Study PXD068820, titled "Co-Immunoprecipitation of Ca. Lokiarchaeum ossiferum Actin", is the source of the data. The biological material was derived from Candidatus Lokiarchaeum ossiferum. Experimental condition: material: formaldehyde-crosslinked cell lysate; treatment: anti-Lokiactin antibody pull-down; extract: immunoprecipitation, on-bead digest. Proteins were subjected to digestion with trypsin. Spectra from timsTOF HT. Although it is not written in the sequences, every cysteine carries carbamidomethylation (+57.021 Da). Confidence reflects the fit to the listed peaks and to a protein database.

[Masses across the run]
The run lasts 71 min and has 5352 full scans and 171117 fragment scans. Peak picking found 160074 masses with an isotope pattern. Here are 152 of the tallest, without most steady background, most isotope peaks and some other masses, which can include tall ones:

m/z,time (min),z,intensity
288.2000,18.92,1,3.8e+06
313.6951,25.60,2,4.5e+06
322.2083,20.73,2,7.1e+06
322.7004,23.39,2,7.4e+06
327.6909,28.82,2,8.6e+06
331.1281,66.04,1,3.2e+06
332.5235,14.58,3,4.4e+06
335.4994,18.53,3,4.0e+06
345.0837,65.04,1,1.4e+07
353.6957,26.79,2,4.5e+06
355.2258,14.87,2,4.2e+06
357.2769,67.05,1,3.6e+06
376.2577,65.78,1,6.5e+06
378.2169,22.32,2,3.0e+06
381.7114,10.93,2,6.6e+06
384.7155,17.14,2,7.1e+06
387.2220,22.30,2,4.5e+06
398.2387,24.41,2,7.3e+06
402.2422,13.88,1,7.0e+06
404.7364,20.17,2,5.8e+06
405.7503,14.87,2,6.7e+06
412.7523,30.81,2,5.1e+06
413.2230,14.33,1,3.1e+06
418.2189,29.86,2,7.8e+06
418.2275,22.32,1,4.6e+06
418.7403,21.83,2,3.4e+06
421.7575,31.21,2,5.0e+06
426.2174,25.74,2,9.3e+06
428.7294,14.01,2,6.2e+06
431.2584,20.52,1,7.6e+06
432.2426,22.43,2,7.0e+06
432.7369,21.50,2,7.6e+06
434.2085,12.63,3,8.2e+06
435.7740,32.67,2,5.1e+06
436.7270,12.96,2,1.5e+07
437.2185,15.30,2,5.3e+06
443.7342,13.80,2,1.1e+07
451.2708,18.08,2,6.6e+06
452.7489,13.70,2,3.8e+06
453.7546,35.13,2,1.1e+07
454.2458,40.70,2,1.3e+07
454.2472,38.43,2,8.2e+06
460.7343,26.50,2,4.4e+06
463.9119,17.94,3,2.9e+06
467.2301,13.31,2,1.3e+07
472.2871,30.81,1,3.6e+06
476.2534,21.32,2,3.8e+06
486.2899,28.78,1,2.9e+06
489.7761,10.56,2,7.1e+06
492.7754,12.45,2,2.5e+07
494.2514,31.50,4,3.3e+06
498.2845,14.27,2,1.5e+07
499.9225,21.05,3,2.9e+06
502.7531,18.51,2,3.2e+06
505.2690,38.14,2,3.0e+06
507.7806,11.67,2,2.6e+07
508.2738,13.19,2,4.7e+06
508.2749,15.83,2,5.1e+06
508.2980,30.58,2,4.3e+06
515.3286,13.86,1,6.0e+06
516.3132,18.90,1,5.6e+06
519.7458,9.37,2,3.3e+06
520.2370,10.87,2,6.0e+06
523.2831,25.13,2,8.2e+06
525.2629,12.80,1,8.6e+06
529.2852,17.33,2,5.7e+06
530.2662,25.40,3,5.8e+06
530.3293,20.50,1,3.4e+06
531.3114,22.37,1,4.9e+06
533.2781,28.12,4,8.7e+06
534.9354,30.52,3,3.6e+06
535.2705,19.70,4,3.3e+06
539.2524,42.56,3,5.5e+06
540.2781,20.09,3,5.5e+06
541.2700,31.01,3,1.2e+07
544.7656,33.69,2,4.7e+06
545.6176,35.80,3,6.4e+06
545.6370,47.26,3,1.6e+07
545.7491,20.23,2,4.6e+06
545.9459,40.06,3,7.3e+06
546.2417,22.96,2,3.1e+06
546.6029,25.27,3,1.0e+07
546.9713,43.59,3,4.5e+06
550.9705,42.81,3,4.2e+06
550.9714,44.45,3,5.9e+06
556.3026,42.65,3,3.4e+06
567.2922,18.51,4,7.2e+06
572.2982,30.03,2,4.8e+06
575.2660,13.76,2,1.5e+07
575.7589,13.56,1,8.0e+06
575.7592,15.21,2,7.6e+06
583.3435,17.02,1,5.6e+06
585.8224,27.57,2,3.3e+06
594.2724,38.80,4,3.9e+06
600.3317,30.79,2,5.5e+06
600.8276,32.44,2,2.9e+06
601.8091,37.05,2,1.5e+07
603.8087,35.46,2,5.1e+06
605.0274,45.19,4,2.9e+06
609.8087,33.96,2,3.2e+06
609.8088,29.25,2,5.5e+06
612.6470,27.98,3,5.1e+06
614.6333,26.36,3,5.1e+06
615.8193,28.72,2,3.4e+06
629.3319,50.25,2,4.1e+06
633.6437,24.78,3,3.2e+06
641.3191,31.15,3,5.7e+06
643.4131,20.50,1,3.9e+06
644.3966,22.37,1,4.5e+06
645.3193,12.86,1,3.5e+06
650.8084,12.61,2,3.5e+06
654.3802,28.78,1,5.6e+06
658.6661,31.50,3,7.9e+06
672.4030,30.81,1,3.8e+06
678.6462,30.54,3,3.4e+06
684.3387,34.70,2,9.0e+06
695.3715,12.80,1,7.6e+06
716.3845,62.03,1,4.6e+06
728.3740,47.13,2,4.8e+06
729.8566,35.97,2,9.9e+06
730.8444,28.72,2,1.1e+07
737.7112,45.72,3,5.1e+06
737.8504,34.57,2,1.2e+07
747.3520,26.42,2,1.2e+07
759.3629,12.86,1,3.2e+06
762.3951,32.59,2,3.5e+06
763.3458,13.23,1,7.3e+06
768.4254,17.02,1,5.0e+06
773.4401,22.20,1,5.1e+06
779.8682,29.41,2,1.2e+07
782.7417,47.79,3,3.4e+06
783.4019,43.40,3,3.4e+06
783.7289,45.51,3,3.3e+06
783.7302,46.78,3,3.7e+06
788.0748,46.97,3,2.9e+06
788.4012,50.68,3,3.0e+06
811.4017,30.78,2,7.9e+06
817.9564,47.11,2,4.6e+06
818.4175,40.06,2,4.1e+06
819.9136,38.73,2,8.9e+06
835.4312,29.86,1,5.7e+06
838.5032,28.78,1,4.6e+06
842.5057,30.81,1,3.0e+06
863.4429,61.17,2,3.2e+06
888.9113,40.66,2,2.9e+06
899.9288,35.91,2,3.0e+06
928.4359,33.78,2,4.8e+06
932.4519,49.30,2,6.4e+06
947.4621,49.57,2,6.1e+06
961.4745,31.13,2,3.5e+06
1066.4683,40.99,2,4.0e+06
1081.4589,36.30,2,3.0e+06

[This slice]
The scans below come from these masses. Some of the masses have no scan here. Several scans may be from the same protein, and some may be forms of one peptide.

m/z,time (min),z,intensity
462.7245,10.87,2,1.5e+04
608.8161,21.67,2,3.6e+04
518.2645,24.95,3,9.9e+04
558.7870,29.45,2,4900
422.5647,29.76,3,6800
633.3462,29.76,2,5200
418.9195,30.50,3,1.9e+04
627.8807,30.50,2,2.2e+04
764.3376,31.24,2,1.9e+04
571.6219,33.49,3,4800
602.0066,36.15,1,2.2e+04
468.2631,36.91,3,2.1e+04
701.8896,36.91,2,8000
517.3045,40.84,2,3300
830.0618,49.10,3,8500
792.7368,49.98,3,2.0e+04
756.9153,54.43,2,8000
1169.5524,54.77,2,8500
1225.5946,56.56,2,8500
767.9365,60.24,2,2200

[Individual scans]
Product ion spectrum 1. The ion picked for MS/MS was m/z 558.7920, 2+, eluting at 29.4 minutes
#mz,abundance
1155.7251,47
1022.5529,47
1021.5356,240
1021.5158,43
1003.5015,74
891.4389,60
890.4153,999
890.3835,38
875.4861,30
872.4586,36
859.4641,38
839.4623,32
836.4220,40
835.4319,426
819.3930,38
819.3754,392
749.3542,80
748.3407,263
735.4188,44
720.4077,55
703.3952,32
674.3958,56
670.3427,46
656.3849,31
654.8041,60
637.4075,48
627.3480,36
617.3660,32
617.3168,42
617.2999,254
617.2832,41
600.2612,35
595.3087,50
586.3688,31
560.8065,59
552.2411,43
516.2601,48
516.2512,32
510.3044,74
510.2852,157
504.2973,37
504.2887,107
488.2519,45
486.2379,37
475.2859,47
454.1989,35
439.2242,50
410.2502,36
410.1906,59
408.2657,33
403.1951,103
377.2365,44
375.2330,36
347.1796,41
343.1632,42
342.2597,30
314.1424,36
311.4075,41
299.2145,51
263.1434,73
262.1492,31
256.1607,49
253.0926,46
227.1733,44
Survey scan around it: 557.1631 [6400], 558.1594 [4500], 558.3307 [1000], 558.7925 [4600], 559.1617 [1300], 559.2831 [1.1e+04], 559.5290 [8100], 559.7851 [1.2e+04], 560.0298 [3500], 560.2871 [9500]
Peptide: LLAAMEQNAR (99%)
Protein: HTH asnC-type domain-containing protein (NEF87_003973, A0ABY6HWF8)
Marked peaks:
488.2519 → y4
617.2999 → y5
748.3407 → y6
819.3754 → y7
410.1906 → y7²⁺
890.4153 → y8
1003.5015 → y9
227.1733 → b2

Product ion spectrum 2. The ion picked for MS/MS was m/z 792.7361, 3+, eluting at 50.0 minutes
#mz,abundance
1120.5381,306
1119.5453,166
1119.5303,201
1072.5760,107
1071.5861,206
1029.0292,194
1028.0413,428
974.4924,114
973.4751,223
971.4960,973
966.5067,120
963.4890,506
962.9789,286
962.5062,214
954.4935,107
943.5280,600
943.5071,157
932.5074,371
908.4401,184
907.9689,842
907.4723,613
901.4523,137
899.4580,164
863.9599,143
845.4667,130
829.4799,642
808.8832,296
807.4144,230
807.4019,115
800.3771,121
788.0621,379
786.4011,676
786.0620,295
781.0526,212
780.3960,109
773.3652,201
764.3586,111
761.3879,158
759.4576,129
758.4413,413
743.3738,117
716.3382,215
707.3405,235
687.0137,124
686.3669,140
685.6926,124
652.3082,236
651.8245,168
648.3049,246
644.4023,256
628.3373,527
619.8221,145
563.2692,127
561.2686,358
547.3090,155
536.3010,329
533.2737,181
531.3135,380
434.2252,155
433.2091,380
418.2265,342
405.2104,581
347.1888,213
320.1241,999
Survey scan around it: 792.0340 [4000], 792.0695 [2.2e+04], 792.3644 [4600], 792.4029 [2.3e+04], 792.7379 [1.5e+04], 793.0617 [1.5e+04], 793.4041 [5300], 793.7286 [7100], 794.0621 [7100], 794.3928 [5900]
Peptide: NGFIQSLKDDPSQSTNLLAEAK (40%)
Marked peaks:
347.1888 → y3
418.2265 → y4
531.3135 → y5
644.4023 → y6
758.4413 → y7
651.8245 → b12²⁺
743.3738 → b7-NH3
707.3405 → b13-NH3²⁺
971.4960 → b18-NH3²⁺

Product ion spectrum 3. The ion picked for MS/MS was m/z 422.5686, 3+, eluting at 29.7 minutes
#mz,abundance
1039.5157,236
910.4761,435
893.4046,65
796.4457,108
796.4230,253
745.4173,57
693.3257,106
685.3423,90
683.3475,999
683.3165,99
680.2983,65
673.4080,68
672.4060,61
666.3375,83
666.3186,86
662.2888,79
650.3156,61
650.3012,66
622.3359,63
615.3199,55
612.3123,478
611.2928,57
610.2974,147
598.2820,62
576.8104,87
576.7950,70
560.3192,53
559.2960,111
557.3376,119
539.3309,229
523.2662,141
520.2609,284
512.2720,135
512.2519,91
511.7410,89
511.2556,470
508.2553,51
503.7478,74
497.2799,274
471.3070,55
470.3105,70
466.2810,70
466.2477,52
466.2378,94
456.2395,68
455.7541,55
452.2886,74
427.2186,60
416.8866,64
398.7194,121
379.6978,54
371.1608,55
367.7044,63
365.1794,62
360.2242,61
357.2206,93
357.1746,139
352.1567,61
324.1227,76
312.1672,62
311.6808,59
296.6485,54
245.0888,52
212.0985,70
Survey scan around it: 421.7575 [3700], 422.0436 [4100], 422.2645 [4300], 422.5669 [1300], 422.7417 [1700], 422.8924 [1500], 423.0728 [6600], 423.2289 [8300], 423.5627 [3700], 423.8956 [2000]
Peptide: LIENIADHVNK (99%)
Protein: DNA topoisomerase (ATP-hydrolyzing) (NEF87_004585, A0ABY6HXQ4)
Marked peaks:
360.2242 → y3
497.2799 → y4
612.3123 → y5
683.3475 → y6
796.4230 → y7
398.7194 → y7²⁺
910.4761 → y8
1039.5157 → y9
520.2609 → y9²⁺
576.8104 → y10²⁺
666.3186 → y6-NH3
511.2556 → y9-H2O²⁺
511.7410 → y9-NH3²⁺
416.8866 → prec-NH3³⁺
357.1746 → int(IEN)

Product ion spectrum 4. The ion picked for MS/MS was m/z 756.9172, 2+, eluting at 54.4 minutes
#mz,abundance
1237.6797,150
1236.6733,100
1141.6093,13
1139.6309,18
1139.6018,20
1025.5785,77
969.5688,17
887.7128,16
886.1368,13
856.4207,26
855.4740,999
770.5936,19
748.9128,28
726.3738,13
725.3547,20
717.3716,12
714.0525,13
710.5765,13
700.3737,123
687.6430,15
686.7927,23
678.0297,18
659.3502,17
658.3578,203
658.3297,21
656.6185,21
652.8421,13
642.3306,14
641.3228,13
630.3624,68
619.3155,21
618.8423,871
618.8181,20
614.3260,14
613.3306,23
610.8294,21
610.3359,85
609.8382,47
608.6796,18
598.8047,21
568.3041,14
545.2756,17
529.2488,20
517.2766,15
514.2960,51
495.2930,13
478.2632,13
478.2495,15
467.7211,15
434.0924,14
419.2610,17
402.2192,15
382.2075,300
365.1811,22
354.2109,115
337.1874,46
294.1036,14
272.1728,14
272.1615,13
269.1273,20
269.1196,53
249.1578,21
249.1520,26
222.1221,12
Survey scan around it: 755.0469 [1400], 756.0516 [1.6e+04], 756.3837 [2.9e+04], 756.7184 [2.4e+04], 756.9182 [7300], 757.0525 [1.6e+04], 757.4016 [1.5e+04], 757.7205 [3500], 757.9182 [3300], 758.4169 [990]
Peptide: LYPNGIPMIIEPR (99%)
Protein: GTPase (NEF87_004676, A0ABY6I0P9)
Marked peaks:
272.1728 → y2
514.2960 → y4
855.4740 → y7
1025.5785 → y9
1139.6309 → y10
1236.6733 → y11
618.8423 → y11²⁺
700.3737 → y12²⁺
545.2756 → b5
658.3578 → b6
609.8382 → y11-H2O²⁺
610.3359 → y11-NH3²⁺
641.3228 → b6-NH3
249.1578 → a2
517.2766 → a5
630.3624 → a6
382.2075 → int(PNGI)
1237.6797 → y11 isotope

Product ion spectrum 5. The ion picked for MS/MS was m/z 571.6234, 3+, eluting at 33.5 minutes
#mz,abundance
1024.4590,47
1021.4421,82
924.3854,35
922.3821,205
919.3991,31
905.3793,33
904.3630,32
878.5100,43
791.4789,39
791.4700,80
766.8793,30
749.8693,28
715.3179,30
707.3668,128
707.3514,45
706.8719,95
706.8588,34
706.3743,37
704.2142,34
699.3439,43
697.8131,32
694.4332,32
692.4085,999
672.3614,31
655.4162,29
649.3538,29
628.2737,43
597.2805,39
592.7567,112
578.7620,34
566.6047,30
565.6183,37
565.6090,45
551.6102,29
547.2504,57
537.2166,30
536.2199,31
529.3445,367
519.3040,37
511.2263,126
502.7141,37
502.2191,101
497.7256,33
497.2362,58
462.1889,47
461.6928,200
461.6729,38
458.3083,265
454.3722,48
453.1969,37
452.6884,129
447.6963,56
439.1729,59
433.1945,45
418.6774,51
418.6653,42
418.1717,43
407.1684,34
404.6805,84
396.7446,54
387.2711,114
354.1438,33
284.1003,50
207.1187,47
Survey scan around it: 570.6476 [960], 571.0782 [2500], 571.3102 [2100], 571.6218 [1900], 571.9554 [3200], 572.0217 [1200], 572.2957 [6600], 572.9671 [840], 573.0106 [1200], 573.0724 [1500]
Peptide: YHPHGDQSVYAALVR (99%)
Protein: DNA topoisomerase (ATP-hydrolyzing) (NEF87_004585, A0ABY6HXQ4)
Marked peaks:
387.2711 → y3
458.3083 → y4
529.3445 → y5
692.4085 → y6
791.4789 → y7
878.5100 → y8
706.8719 → y13²⁺
354.1438 → b6²⁺
418.1717 → b7²⁺
922.3821 → b8
461.6928 → b8²⁺
1021.4421 → b9
511.2263 → b9²⁺
592.7567 → b10²⁺
628.2737 → b11²⁺
766.8793 → y14-NH3²⁺
904.3630 → b8-H2O
452.6884 → b8-H2O²⁺
502.2191 → b9-H2O²⁺
502.7141 → b9-NH3²⁺
565.6183 → prec-H2O³⁺
407.1684 → int(PHGD)

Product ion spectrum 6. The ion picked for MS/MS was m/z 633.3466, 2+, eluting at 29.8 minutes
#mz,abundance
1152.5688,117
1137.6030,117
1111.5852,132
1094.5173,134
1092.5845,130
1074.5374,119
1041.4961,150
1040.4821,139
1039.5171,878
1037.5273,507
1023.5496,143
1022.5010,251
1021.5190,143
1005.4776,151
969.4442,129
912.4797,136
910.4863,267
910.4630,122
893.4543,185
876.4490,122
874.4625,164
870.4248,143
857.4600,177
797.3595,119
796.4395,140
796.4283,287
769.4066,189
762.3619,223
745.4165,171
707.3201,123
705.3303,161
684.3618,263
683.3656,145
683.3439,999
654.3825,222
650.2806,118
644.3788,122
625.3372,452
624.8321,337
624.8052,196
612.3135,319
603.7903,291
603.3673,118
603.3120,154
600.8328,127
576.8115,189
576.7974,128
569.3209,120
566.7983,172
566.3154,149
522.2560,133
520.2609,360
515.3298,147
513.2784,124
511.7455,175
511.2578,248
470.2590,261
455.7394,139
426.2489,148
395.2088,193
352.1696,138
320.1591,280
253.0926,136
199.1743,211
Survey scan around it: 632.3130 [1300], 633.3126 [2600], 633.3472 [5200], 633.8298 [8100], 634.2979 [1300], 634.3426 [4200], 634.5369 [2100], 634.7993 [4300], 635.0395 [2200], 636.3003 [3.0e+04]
The same neutral mass as scan 3, in a different charge state and at about the same time. The peaks in common include scan 3's y5, y6, y7, y8, y9, y9²⁺ and y10²⁺.
Peptide: LIENIADHVNK (99%)
Protein: DNA topoisomerase (ATP-hydrolyzing) (NEF87_004585, A0ABY6HXQ4)
Marked peaks:
612.3135 → y5
683.3439 → y6
796.4283 → y7
910.4630 → y8
455.7394 → y8²⁺
1039.5171 → y9
520.2609 → y9²⁺
576.7974 → y10²⁺
470.2590 → b4
654.3825 → b6
769.4066 → b7
511.2578 → y9-H2O²⁺
511.7455 → y9-NH3²⁺
566.3154 → b5-NH3
624.8321 → prec-NH3²⁺
253.0926 → int(DH)
625.3372 → prec-NH3²⁺ isotope
Apparently also in the isolation window: TKYETELNLR [z=2] - y4 515.3298, b4 522.2560, y6 745.4165, y7 874.4625, y8 1037.5273

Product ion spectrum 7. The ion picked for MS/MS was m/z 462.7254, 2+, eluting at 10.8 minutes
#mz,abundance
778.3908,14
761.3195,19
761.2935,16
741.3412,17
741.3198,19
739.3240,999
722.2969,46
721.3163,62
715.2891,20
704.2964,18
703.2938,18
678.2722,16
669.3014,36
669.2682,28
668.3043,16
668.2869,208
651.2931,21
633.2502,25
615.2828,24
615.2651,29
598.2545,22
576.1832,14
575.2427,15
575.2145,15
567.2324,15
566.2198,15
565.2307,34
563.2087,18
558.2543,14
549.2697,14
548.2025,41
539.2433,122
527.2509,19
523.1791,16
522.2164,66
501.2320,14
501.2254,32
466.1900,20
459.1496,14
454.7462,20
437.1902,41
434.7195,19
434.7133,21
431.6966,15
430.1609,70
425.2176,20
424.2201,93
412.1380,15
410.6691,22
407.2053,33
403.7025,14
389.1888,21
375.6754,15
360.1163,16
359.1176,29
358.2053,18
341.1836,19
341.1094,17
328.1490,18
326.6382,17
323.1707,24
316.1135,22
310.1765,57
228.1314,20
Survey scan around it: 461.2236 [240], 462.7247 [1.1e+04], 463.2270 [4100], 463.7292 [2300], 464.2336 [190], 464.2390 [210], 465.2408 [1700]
Peptide: GKAEDNYK (99%)
Marked peaks:
310.1765 → y2
424.2201 → y3
539.2433 → y4
668.2869 → y5
739.3240 → y6
501.2320 → b5
615.2651 → b6
522.2164 → y4-NH3
721.3163 → y6-H2O
722.2969 → y6-NH3
598.2545 → b6-NH3
761.3195 → b7-NH3
316.1135 → int(AED)
341.1094 → int(EDN-H2O)
359.1176 → int(EDN)

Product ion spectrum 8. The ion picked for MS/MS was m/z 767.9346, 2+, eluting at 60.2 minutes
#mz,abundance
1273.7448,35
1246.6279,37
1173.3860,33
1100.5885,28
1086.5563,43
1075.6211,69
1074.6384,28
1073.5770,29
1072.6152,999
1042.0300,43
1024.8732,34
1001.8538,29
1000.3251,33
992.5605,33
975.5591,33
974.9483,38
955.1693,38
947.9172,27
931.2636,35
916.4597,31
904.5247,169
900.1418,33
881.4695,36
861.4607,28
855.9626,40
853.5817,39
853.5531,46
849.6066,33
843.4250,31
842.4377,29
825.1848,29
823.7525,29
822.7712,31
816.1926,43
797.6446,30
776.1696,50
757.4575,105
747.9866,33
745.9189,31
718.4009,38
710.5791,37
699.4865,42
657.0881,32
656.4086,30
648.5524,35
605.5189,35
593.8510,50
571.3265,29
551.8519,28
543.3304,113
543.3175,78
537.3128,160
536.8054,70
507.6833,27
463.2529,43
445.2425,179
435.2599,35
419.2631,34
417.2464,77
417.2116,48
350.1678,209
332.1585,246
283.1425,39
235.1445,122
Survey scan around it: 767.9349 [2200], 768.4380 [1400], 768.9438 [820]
Peptide: VYSIPAFTIPLASR (99%)
Protein: DNA topoisomerase (ATP-hydrolyzing) (NEF87_004585, A0ABY6HXQ4)
Marked peaks:
543.3304 → y5
656.4086 → y6
757.4575 → y7
904.5247 → y8
975.5591 → y9
1072.6152 → y10
536.8054 → y10²⁺
718.4009 → y13²⁺
350.1678 → b3
463.2529 → b4
992.5605 → b9
332.1585 → b3-H2O
445.2425 → b4-H2O
861.4607 → b8-H2O
235.1445 → a2
435.2599 → a4
417.2116 → int(PAFT)

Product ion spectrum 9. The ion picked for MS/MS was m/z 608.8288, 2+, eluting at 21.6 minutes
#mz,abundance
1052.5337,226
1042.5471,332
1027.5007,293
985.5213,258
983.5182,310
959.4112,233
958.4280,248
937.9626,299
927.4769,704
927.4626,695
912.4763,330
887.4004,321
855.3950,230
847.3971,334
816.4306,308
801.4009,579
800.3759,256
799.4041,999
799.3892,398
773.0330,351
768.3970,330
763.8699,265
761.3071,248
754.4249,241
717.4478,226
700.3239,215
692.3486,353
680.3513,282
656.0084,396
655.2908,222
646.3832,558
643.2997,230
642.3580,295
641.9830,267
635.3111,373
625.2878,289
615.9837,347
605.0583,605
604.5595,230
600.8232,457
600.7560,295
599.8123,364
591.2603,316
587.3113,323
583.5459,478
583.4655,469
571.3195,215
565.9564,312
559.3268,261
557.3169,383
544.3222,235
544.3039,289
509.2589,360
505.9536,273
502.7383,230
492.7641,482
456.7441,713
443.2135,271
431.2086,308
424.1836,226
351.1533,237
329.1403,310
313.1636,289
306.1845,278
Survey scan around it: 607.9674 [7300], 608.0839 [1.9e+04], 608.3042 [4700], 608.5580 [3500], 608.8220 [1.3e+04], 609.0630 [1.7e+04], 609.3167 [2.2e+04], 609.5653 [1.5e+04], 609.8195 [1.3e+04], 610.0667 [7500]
Peptide: LREGDEVIASK (95%)
Protein: DNA topoisomerase (ATP-hydrolyzing) (NEF87_004585, A0ABY6HXQ4)
Marked peaks:
646.3832 → y6
700.3239 → b6
799.3892 → b7
912.4763 → b8
456.7441 → b8²⁺
983.5182 → b9
801.4009 → y8-NH3
1052.5337 → b10-H2O

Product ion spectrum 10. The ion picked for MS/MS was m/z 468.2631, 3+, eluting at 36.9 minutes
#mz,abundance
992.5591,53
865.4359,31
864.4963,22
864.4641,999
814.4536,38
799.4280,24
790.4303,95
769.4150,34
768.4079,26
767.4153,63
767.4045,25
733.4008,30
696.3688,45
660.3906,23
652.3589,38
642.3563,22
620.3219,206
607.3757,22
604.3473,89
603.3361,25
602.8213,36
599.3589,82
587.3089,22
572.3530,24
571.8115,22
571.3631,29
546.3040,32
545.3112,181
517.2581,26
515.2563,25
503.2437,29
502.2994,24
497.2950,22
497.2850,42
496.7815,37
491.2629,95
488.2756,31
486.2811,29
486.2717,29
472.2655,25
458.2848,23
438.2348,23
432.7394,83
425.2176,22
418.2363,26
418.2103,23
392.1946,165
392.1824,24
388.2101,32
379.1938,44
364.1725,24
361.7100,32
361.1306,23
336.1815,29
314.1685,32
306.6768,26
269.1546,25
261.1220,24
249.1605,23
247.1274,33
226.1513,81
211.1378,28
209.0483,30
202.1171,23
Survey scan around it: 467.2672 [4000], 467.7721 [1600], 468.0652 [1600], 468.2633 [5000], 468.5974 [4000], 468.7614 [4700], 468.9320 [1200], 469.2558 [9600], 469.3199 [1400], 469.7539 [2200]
Peptide: VVDPKPYLVGGMK (99%)
Protein: GTPase (NEF87_004676, A0ABY6I0P9)
Marked peaks:
392.1946 → y4
491.2629 → y5
604.3473 → y6
767.4153 → y7
864.4641 → y8
432.7394 → y8²⁺
992.5591 → y9
496.7815 → y9²⁺
545.3112 → y10²⁺
602.8213 → y11²⁺
652.3589 → y12²⁺
314.1685 → b3
799.4280 → b7
261.1220 → y2-NH3
488.2756 → y9-NH3²⁺
497.2950 → b9-H2O²⁺
620.3219 → b12-NH3²⁺
438.2348 → int(DPKP)
486.2717 → int(PKPY)
502.2994 → int(KPYL)
497.2850 → y9²⁺ isotope

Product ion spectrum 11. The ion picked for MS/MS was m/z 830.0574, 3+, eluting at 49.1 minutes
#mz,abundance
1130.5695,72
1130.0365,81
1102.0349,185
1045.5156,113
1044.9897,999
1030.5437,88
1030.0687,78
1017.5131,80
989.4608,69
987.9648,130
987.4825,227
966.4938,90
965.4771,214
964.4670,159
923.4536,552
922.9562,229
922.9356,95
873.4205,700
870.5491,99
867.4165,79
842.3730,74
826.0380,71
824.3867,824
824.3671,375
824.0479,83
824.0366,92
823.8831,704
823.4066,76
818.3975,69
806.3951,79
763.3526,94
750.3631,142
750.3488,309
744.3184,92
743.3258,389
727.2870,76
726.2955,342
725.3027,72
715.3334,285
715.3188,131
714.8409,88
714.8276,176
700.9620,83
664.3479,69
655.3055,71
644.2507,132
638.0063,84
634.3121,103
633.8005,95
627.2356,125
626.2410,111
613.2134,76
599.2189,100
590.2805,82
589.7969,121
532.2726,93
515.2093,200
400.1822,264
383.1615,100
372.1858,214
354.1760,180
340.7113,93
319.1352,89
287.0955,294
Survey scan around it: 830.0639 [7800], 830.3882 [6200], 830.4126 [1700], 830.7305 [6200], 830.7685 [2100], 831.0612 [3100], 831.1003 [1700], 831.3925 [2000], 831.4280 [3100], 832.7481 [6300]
Peptide: DNGIDEVVFAYSDVPHAEVM(ox)HK (98%)
Protein: GTPase (NEF87_004676, A0ABY6I0P9)
Marked peaks:
867.4165 → y7
964.4670 → y8
532.2726 → y9²⁺
714.8276 → y12²⁺
750.3488 → y13²⁺
823.8831 → y14²⁺
873.4205 → y15²⁺
922.9562 → y16²⁺
987.4825 → y17²⁺
1044.9897 → y18²⁺
1130.0365 → y20²⁺
287.0955 → b3
400.1822 → b4
515.2093 → b5
644.2507 → b6
743.3258 → b7
842.3730 → b8
989.4608 → b9
1045.5156 → y9-H2O
383.1615 → b4-NH3
626.2410 → b6-H2O
627.2356 → b6-NH3
725.3027 → b7-H2O
726.2955 → b7-NH3
372.1858 → a4
824.0479 → prec-H2O³⁺
824.3867 → prec-NH3³⁺
715.3334 → y12²⁺ isotope

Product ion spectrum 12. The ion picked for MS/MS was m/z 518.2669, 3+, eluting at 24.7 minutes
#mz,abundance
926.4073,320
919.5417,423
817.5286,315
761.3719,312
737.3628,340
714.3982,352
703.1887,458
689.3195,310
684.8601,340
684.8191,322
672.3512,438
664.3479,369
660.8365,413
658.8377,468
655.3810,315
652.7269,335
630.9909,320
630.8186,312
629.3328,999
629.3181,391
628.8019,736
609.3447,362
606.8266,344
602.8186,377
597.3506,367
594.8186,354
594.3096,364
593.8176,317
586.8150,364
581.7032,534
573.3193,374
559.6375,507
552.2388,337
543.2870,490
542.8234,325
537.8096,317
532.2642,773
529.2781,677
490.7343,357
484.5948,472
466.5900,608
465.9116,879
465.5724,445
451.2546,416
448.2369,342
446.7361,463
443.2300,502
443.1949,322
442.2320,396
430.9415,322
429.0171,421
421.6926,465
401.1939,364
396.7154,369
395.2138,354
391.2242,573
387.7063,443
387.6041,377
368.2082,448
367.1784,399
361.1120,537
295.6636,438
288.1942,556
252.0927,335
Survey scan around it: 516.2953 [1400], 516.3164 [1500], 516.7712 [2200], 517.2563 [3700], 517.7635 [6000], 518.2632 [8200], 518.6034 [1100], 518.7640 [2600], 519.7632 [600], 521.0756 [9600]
Peptide: TGHAIHFKEDELR (90%)
Protein: DNA topoisomerase (ATP-hydrolyzing) (NEF87_004585, A0ABY6HXQ4)
Marked peaks:
532.2642 → y4
395.2138 → y6²⁺
593.8176 → y9²⁺
629.3328 → y10²⁺
367.1784 → b4
446.7361 → b8²⁺

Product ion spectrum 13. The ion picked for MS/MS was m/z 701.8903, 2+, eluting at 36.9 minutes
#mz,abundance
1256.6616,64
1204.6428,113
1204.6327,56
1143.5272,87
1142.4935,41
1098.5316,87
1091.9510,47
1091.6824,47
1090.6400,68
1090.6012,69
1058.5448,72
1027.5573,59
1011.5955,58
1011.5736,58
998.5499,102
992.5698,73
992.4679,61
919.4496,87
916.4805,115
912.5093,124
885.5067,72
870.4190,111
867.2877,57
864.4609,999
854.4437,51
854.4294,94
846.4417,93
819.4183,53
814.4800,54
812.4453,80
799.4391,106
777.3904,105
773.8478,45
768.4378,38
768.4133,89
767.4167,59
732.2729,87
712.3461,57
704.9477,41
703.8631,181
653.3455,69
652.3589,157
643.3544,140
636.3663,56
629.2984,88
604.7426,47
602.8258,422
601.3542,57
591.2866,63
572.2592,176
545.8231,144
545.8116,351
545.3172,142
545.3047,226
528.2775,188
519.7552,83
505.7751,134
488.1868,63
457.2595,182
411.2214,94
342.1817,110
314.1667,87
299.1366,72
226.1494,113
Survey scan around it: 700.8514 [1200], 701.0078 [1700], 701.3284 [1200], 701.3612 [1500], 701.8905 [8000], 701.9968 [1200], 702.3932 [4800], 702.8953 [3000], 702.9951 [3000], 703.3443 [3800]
The same neutral mass as scan 10, at another charge and at about the same time. Recurring here: that scan's b3, b7, y7, y8, y9, y10²⁺, y11²⁺ and y12²⁺.
Peptide: VVDPKPYLVGGMK (99%)
Protein: GTPase (NEF87_004676, A0ABY6I0P9)
Marked peaks:
767.4167 → y7
864.4609 → y8
992.5698 → y9
545.3047 → y10²⁺
1204.6428 → y11
602.8258 → y11²⁺
652.3589 → y12²⁺
314.1667 → b3
411.2214 → b4
636.3663 → b6
799.4391 → b7
912.5093 → b8
1011.5955 → b9
1256.6616 → b12
643.3544 → y12-H2O²⁺

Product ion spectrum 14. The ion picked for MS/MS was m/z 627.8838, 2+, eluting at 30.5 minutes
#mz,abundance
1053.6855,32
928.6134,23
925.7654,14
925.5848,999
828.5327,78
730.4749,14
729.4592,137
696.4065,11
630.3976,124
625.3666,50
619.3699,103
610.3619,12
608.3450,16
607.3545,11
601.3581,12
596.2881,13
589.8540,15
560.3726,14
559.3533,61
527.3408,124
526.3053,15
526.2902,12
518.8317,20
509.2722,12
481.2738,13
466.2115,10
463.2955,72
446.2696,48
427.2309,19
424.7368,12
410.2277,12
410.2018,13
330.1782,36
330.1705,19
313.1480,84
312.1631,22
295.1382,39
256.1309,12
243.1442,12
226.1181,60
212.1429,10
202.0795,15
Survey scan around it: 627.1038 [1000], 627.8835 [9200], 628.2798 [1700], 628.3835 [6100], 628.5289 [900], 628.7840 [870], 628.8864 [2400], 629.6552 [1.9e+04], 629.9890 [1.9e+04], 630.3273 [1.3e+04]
Peptide: SNKPVVAITAVR (99%)
Protein: GTPase (NEF87_004676, A0ABY6I0P9)
Marked peaks:
446.2696 → y4
559.3533 → y5
630.3976 → y6
729.4592 → y7
828.5327 → y8
925.5848 → y9
463.2955 → y9²⁺
1053.6855 → y10
527.3408 → y10²⁺
202.0795 → b2
330.1782 → b3
427.2309 → b4
526.3053 → b5
625.3666 → b6
696.4065 → b7
518.8317 → y10-NH3²⁺
312.1631 → b3-H2O
313.1480 → b3-NH3
410.2018 → b4-NH3
509.2722 → b5-NH3
607.3545 → b6-H2O
608.3450 → b6-NH3
619.3699 → prec-NH3²⁺
243.1442 → int(NK)

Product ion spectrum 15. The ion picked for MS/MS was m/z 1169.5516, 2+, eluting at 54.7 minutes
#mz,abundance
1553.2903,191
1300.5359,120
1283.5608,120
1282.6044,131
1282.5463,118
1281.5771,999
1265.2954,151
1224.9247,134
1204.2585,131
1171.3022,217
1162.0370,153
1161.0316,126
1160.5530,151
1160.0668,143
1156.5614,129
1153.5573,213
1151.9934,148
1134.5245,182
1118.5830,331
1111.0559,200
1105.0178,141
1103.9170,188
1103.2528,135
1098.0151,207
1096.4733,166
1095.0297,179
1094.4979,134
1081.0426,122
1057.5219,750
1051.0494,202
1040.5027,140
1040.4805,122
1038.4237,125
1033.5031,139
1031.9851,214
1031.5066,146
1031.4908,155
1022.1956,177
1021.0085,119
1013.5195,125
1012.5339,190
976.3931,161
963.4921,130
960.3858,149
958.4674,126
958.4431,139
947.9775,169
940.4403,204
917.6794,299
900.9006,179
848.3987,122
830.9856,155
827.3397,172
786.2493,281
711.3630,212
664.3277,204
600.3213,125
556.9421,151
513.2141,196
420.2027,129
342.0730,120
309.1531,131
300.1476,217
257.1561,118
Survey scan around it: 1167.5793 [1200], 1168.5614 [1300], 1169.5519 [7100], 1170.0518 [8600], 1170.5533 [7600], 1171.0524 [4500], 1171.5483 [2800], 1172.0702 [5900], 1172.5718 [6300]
Peptide: EFPQLDDIVPAM(ox)GYNDEQIK (60%)
Protein: GTPase (NEF87_004676, A0ABY6I0P9), if the peptide is right
Marked peaks:
1281.5771 → y11
1031.4908 → y18²⁺
1105.0178 → y19²⁺
958.4431 → b8
1057.5219 → b9
1096.4733 → y9-NH3
940.4403 → b8-H2O
1040.5027 → b9-NH3
1160.5530 → prec-H2O²⁺
1161.0316 → prec-NH3²⁺
1031.9851 → y18²⁺ isotope

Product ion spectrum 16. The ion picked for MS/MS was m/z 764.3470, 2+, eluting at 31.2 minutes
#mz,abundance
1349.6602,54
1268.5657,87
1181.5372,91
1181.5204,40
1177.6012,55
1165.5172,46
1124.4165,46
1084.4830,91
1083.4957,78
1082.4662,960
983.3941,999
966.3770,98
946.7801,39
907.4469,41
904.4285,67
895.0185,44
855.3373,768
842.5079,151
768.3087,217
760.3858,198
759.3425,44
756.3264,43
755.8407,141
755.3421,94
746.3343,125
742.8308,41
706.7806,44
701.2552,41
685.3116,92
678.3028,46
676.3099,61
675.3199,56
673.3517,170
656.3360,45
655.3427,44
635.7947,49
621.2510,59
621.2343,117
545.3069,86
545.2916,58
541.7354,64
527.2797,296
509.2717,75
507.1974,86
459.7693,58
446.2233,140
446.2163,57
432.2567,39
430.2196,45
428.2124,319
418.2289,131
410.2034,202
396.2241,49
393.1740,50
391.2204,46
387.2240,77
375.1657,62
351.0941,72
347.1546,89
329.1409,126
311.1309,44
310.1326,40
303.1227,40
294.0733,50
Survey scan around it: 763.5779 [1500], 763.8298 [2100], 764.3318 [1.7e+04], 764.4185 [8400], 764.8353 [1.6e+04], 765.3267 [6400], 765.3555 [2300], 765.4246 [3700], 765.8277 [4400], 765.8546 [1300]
Peptide: GTTSVVQSFNRGDC (99%)
Marked peaks:
294.0733 → y2
351.0941 → y3
507.1974 → y4
621.2343 → y5
768.3087 → y6
855.3373 → y7
983.3941 → y8
1082.4662 → y9
541.7354 → y9²⁺
1181.5372 → y10
1268.5657 → y11
685.3116 → y12²⁺
347.1546 → b4
446.2233 → b5
545.2916 → b6
673.3517 → b7
760.3858 → b8
907.4469 → b9
1177.6012 → b11
1349.6602 → b13
675.3199 → b13²⁺
966.3770 → y8-NH3
676.3099 → y12-H2O²⁺
329.1409 → b4-H2O
428.2124 → b5-H2O
527.2797 → b6-H2O
655.3427 → b7-H2O
418.2289 → a5
755.3421 → prec-H2O²⁺
755.8407 → prec-NH3²⁺
387.2240 → int(TSVV)

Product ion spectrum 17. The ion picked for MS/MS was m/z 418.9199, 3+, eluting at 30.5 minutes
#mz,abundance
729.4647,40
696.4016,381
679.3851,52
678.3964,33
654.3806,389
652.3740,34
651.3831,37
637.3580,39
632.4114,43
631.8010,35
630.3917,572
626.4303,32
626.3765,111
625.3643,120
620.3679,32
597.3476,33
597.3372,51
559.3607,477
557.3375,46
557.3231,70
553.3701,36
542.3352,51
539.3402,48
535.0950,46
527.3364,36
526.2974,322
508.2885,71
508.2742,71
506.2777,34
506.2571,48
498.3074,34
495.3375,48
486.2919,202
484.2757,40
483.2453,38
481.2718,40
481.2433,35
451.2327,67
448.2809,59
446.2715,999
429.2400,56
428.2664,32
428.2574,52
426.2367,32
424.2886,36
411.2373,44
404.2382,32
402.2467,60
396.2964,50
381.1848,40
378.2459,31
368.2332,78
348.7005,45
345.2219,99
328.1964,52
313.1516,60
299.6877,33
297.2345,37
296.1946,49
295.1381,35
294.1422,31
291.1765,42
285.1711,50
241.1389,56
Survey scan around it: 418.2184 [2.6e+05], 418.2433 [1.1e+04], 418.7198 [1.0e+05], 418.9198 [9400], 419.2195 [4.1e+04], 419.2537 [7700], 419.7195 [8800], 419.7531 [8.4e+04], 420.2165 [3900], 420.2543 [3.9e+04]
Same neutral mass as scan 14, at another charge and at about the same time. The peaks in common include scan 14's b5, b6, b7, y4, y5, y6, y7 and y10²⁺.
Peptide: SNKPVVAITAVR (99%)
Protein: GTPase (NEF87_004676, A0ABY6I0P9)
Marked peaks:
345.2219 → y3
446.2715 → y4
559.3607 → y5
630.3917 → y6
729.4647 → y7
527.3364 → y10²⁺
526.2974 → b5
625.3643 → b6
696.4016 → b7
348.7005 → b7²⁺
328.1964 → y3-NH3
428.2574 → y4-H2O
429.2400 → y4-NH3
542.3352 → y5-NH3
313.1516 → b3-NH3
508.2885 → b5-H2O
678.3964 → b7-H2O
679.3851 → b7-NH3
296.1946 → int(PVV)
424.2886 → int(KPVV)

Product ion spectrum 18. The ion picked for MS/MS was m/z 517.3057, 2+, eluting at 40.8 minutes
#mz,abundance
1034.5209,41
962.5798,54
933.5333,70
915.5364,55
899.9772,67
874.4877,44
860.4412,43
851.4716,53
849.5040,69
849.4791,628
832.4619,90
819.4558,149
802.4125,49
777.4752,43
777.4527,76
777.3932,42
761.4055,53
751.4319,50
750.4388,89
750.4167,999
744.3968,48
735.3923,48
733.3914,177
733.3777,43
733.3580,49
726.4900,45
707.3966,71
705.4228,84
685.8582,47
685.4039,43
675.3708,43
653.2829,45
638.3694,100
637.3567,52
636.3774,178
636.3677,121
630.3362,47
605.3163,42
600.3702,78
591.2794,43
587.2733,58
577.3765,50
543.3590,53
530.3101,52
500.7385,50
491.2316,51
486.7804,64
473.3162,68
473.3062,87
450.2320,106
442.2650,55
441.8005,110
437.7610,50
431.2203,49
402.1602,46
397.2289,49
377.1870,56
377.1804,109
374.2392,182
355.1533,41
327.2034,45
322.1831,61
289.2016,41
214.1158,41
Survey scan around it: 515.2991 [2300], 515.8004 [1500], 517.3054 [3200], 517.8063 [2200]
Peptide: ALVNYVNLK (99%)
Protein: DNA topoisomerase (ATP-hydrolyzing) (NEF87_004585, A0ABY6HXQ4)
Marked peaks:
374.2392 → y3
473.3062 → y4
636.3677 → y5
750.4167 → y6
849.4791 → y7
733.3914 → y6-NH3
832.4619 → y7-NH3
214.1158 → int(VN)
327.2034 → int(LVN)
377.1804 → int(VNY)

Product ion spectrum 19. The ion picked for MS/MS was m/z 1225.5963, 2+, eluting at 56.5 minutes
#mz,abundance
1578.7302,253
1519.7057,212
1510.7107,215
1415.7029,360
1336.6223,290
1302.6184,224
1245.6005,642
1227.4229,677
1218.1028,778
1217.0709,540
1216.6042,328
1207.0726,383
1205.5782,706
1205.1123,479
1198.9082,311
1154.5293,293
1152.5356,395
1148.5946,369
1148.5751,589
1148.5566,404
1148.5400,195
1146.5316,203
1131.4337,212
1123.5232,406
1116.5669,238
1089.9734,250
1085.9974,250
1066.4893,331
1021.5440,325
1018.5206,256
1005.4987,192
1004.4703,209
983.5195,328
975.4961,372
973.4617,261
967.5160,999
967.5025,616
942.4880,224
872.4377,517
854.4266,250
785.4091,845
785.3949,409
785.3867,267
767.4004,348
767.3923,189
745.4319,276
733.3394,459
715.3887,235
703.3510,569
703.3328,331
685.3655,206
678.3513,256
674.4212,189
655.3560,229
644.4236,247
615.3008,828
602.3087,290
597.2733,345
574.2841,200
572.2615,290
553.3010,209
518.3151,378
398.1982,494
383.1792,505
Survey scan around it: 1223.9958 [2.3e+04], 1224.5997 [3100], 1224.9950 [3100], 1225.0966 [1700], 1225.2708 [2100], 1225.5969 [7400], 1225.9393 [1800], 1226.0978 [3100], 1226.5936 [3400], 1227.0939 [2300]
Peptide: EVSDAIVASIEMGPSNFTPTDAAK (90%)
Protein: DNA topoisomerase (ATP-hydrolyzing) (NEF87_004585, A0ABY6HXQ4)
Marked peaks:
602.3087 → y6
703.3510 → y7
1148.5566 → y11
1205.5782 → y12
1336.6223 → y13
733.3394 → y14²⁺
1578.7302 → y15
615.3008 → b6
785.4091 → b8
872.4377 → b9
1245.6005 → b12
1302.6184 → b13
1152.5356 → y23-NH3²⁺
767.3923 → b8-H2O
854.4266 → b9-H2O
967.5160 → b10-H2O
1216.6042 → prec-H2O²⁺
1217.0709 → prec-NH3²⁺

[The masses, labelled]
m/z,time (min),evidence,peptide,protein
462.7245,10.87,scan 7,GKAEDNYK,-
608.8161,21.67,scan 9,LREGDEVIASK,DNA topoisomerase (ATP-hydrolyzing) (A0ABY6HXQ4)
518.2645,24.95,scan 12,TGHAIHFKEDELR,DNA topoisomerase (ATP-hydrolyzing) (A0ABY6HXQ4)
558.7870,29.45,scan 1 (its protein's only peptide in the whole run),LLAAMEQNAR,HTH asnC-type domain-containing protein (A0ABY6HWF8) (rests on one peptide)
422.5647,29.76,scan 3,LIENIADHVNK,DNA topoisomerase (ATP-hydrolyzing) (A0ABY6HXQ4)
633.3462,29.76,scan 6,LIENIADHVNK,DNA topoisomerase (ATP-hydrolyzing) (A0ABY6HXQ4)
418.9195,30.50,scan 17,SNKPVVAITAVR,GTPase (A0ABY6I0P9)
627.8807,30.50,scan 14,SNKPVVAITAVR,GTPase (A0ABY6I0P9)
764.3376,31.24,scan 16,GTTSVVQSFNRGDC,-
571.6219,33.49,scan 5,YHPHGDQSVYAALVR,DNA topoisomerase (ATP-hydrolyzing) (A0ABY6HXQ4)
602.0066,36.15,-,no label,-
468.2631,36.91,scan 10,VVDPKPYLVGGMK,GTPase (A0ABY6I0P9)
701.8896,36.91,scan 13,VVDPKPYLVGGMK,GTPase (A0ABY6I0P9)
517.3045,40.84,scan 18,ALVNYVNLK,DNA topoisomerase (ATP-hydrolyzing) (A0ABY6HXQ4)
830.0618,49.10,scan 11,DNGIDEVVFAYSDVPHAEVM(ox)HK,GTPase (A0ABY6I0P9)
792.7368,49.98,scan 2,NGFIQSLKDDPSQSTNLLAEAK (only a guess),-
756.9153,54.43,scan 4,LYPNGIPMIIEPR,GTPase (A0ABY6I0P9)
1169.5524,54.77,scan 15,EFPQLDDIVPAM(ox)GYNDEQIK (uncertain),"GTPase (A0ABY6I0P9), if the peptide is right"
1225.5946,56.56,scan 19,EVSDAIVASIEMGPSNFTPTDAAK,DNA topoisomerase (ATP-hydrolyzing) (A0ABY6HXQ4)
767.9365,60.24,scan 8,VYSIPAFTIPLASR,DNA topoisomerase (ATP-hydrolyzing) (A0ABY6HXQ4)

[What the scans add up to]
- Scans 3, 5, 6, 8, 9, 12, 18 and 19: 7 peptides of DNA topoisomerase (ATP-hydrolyzing) (NEF87_004585, A0ABY6HXQ4). These scans cover residues 95-109, 207-230, 294-304, 590-603, 609-617, 691-703 and 768-778 of its 861 residues.
- Scans 4, 10, 11, 13, 14 and 17: 4 peptides of GTPase (NEF87_004676, A0ABY6I0P9). These scans cover residues 61-73, 80-101, 124-135 and 353-365 of its 450 residues. Scan 15 may belong here too.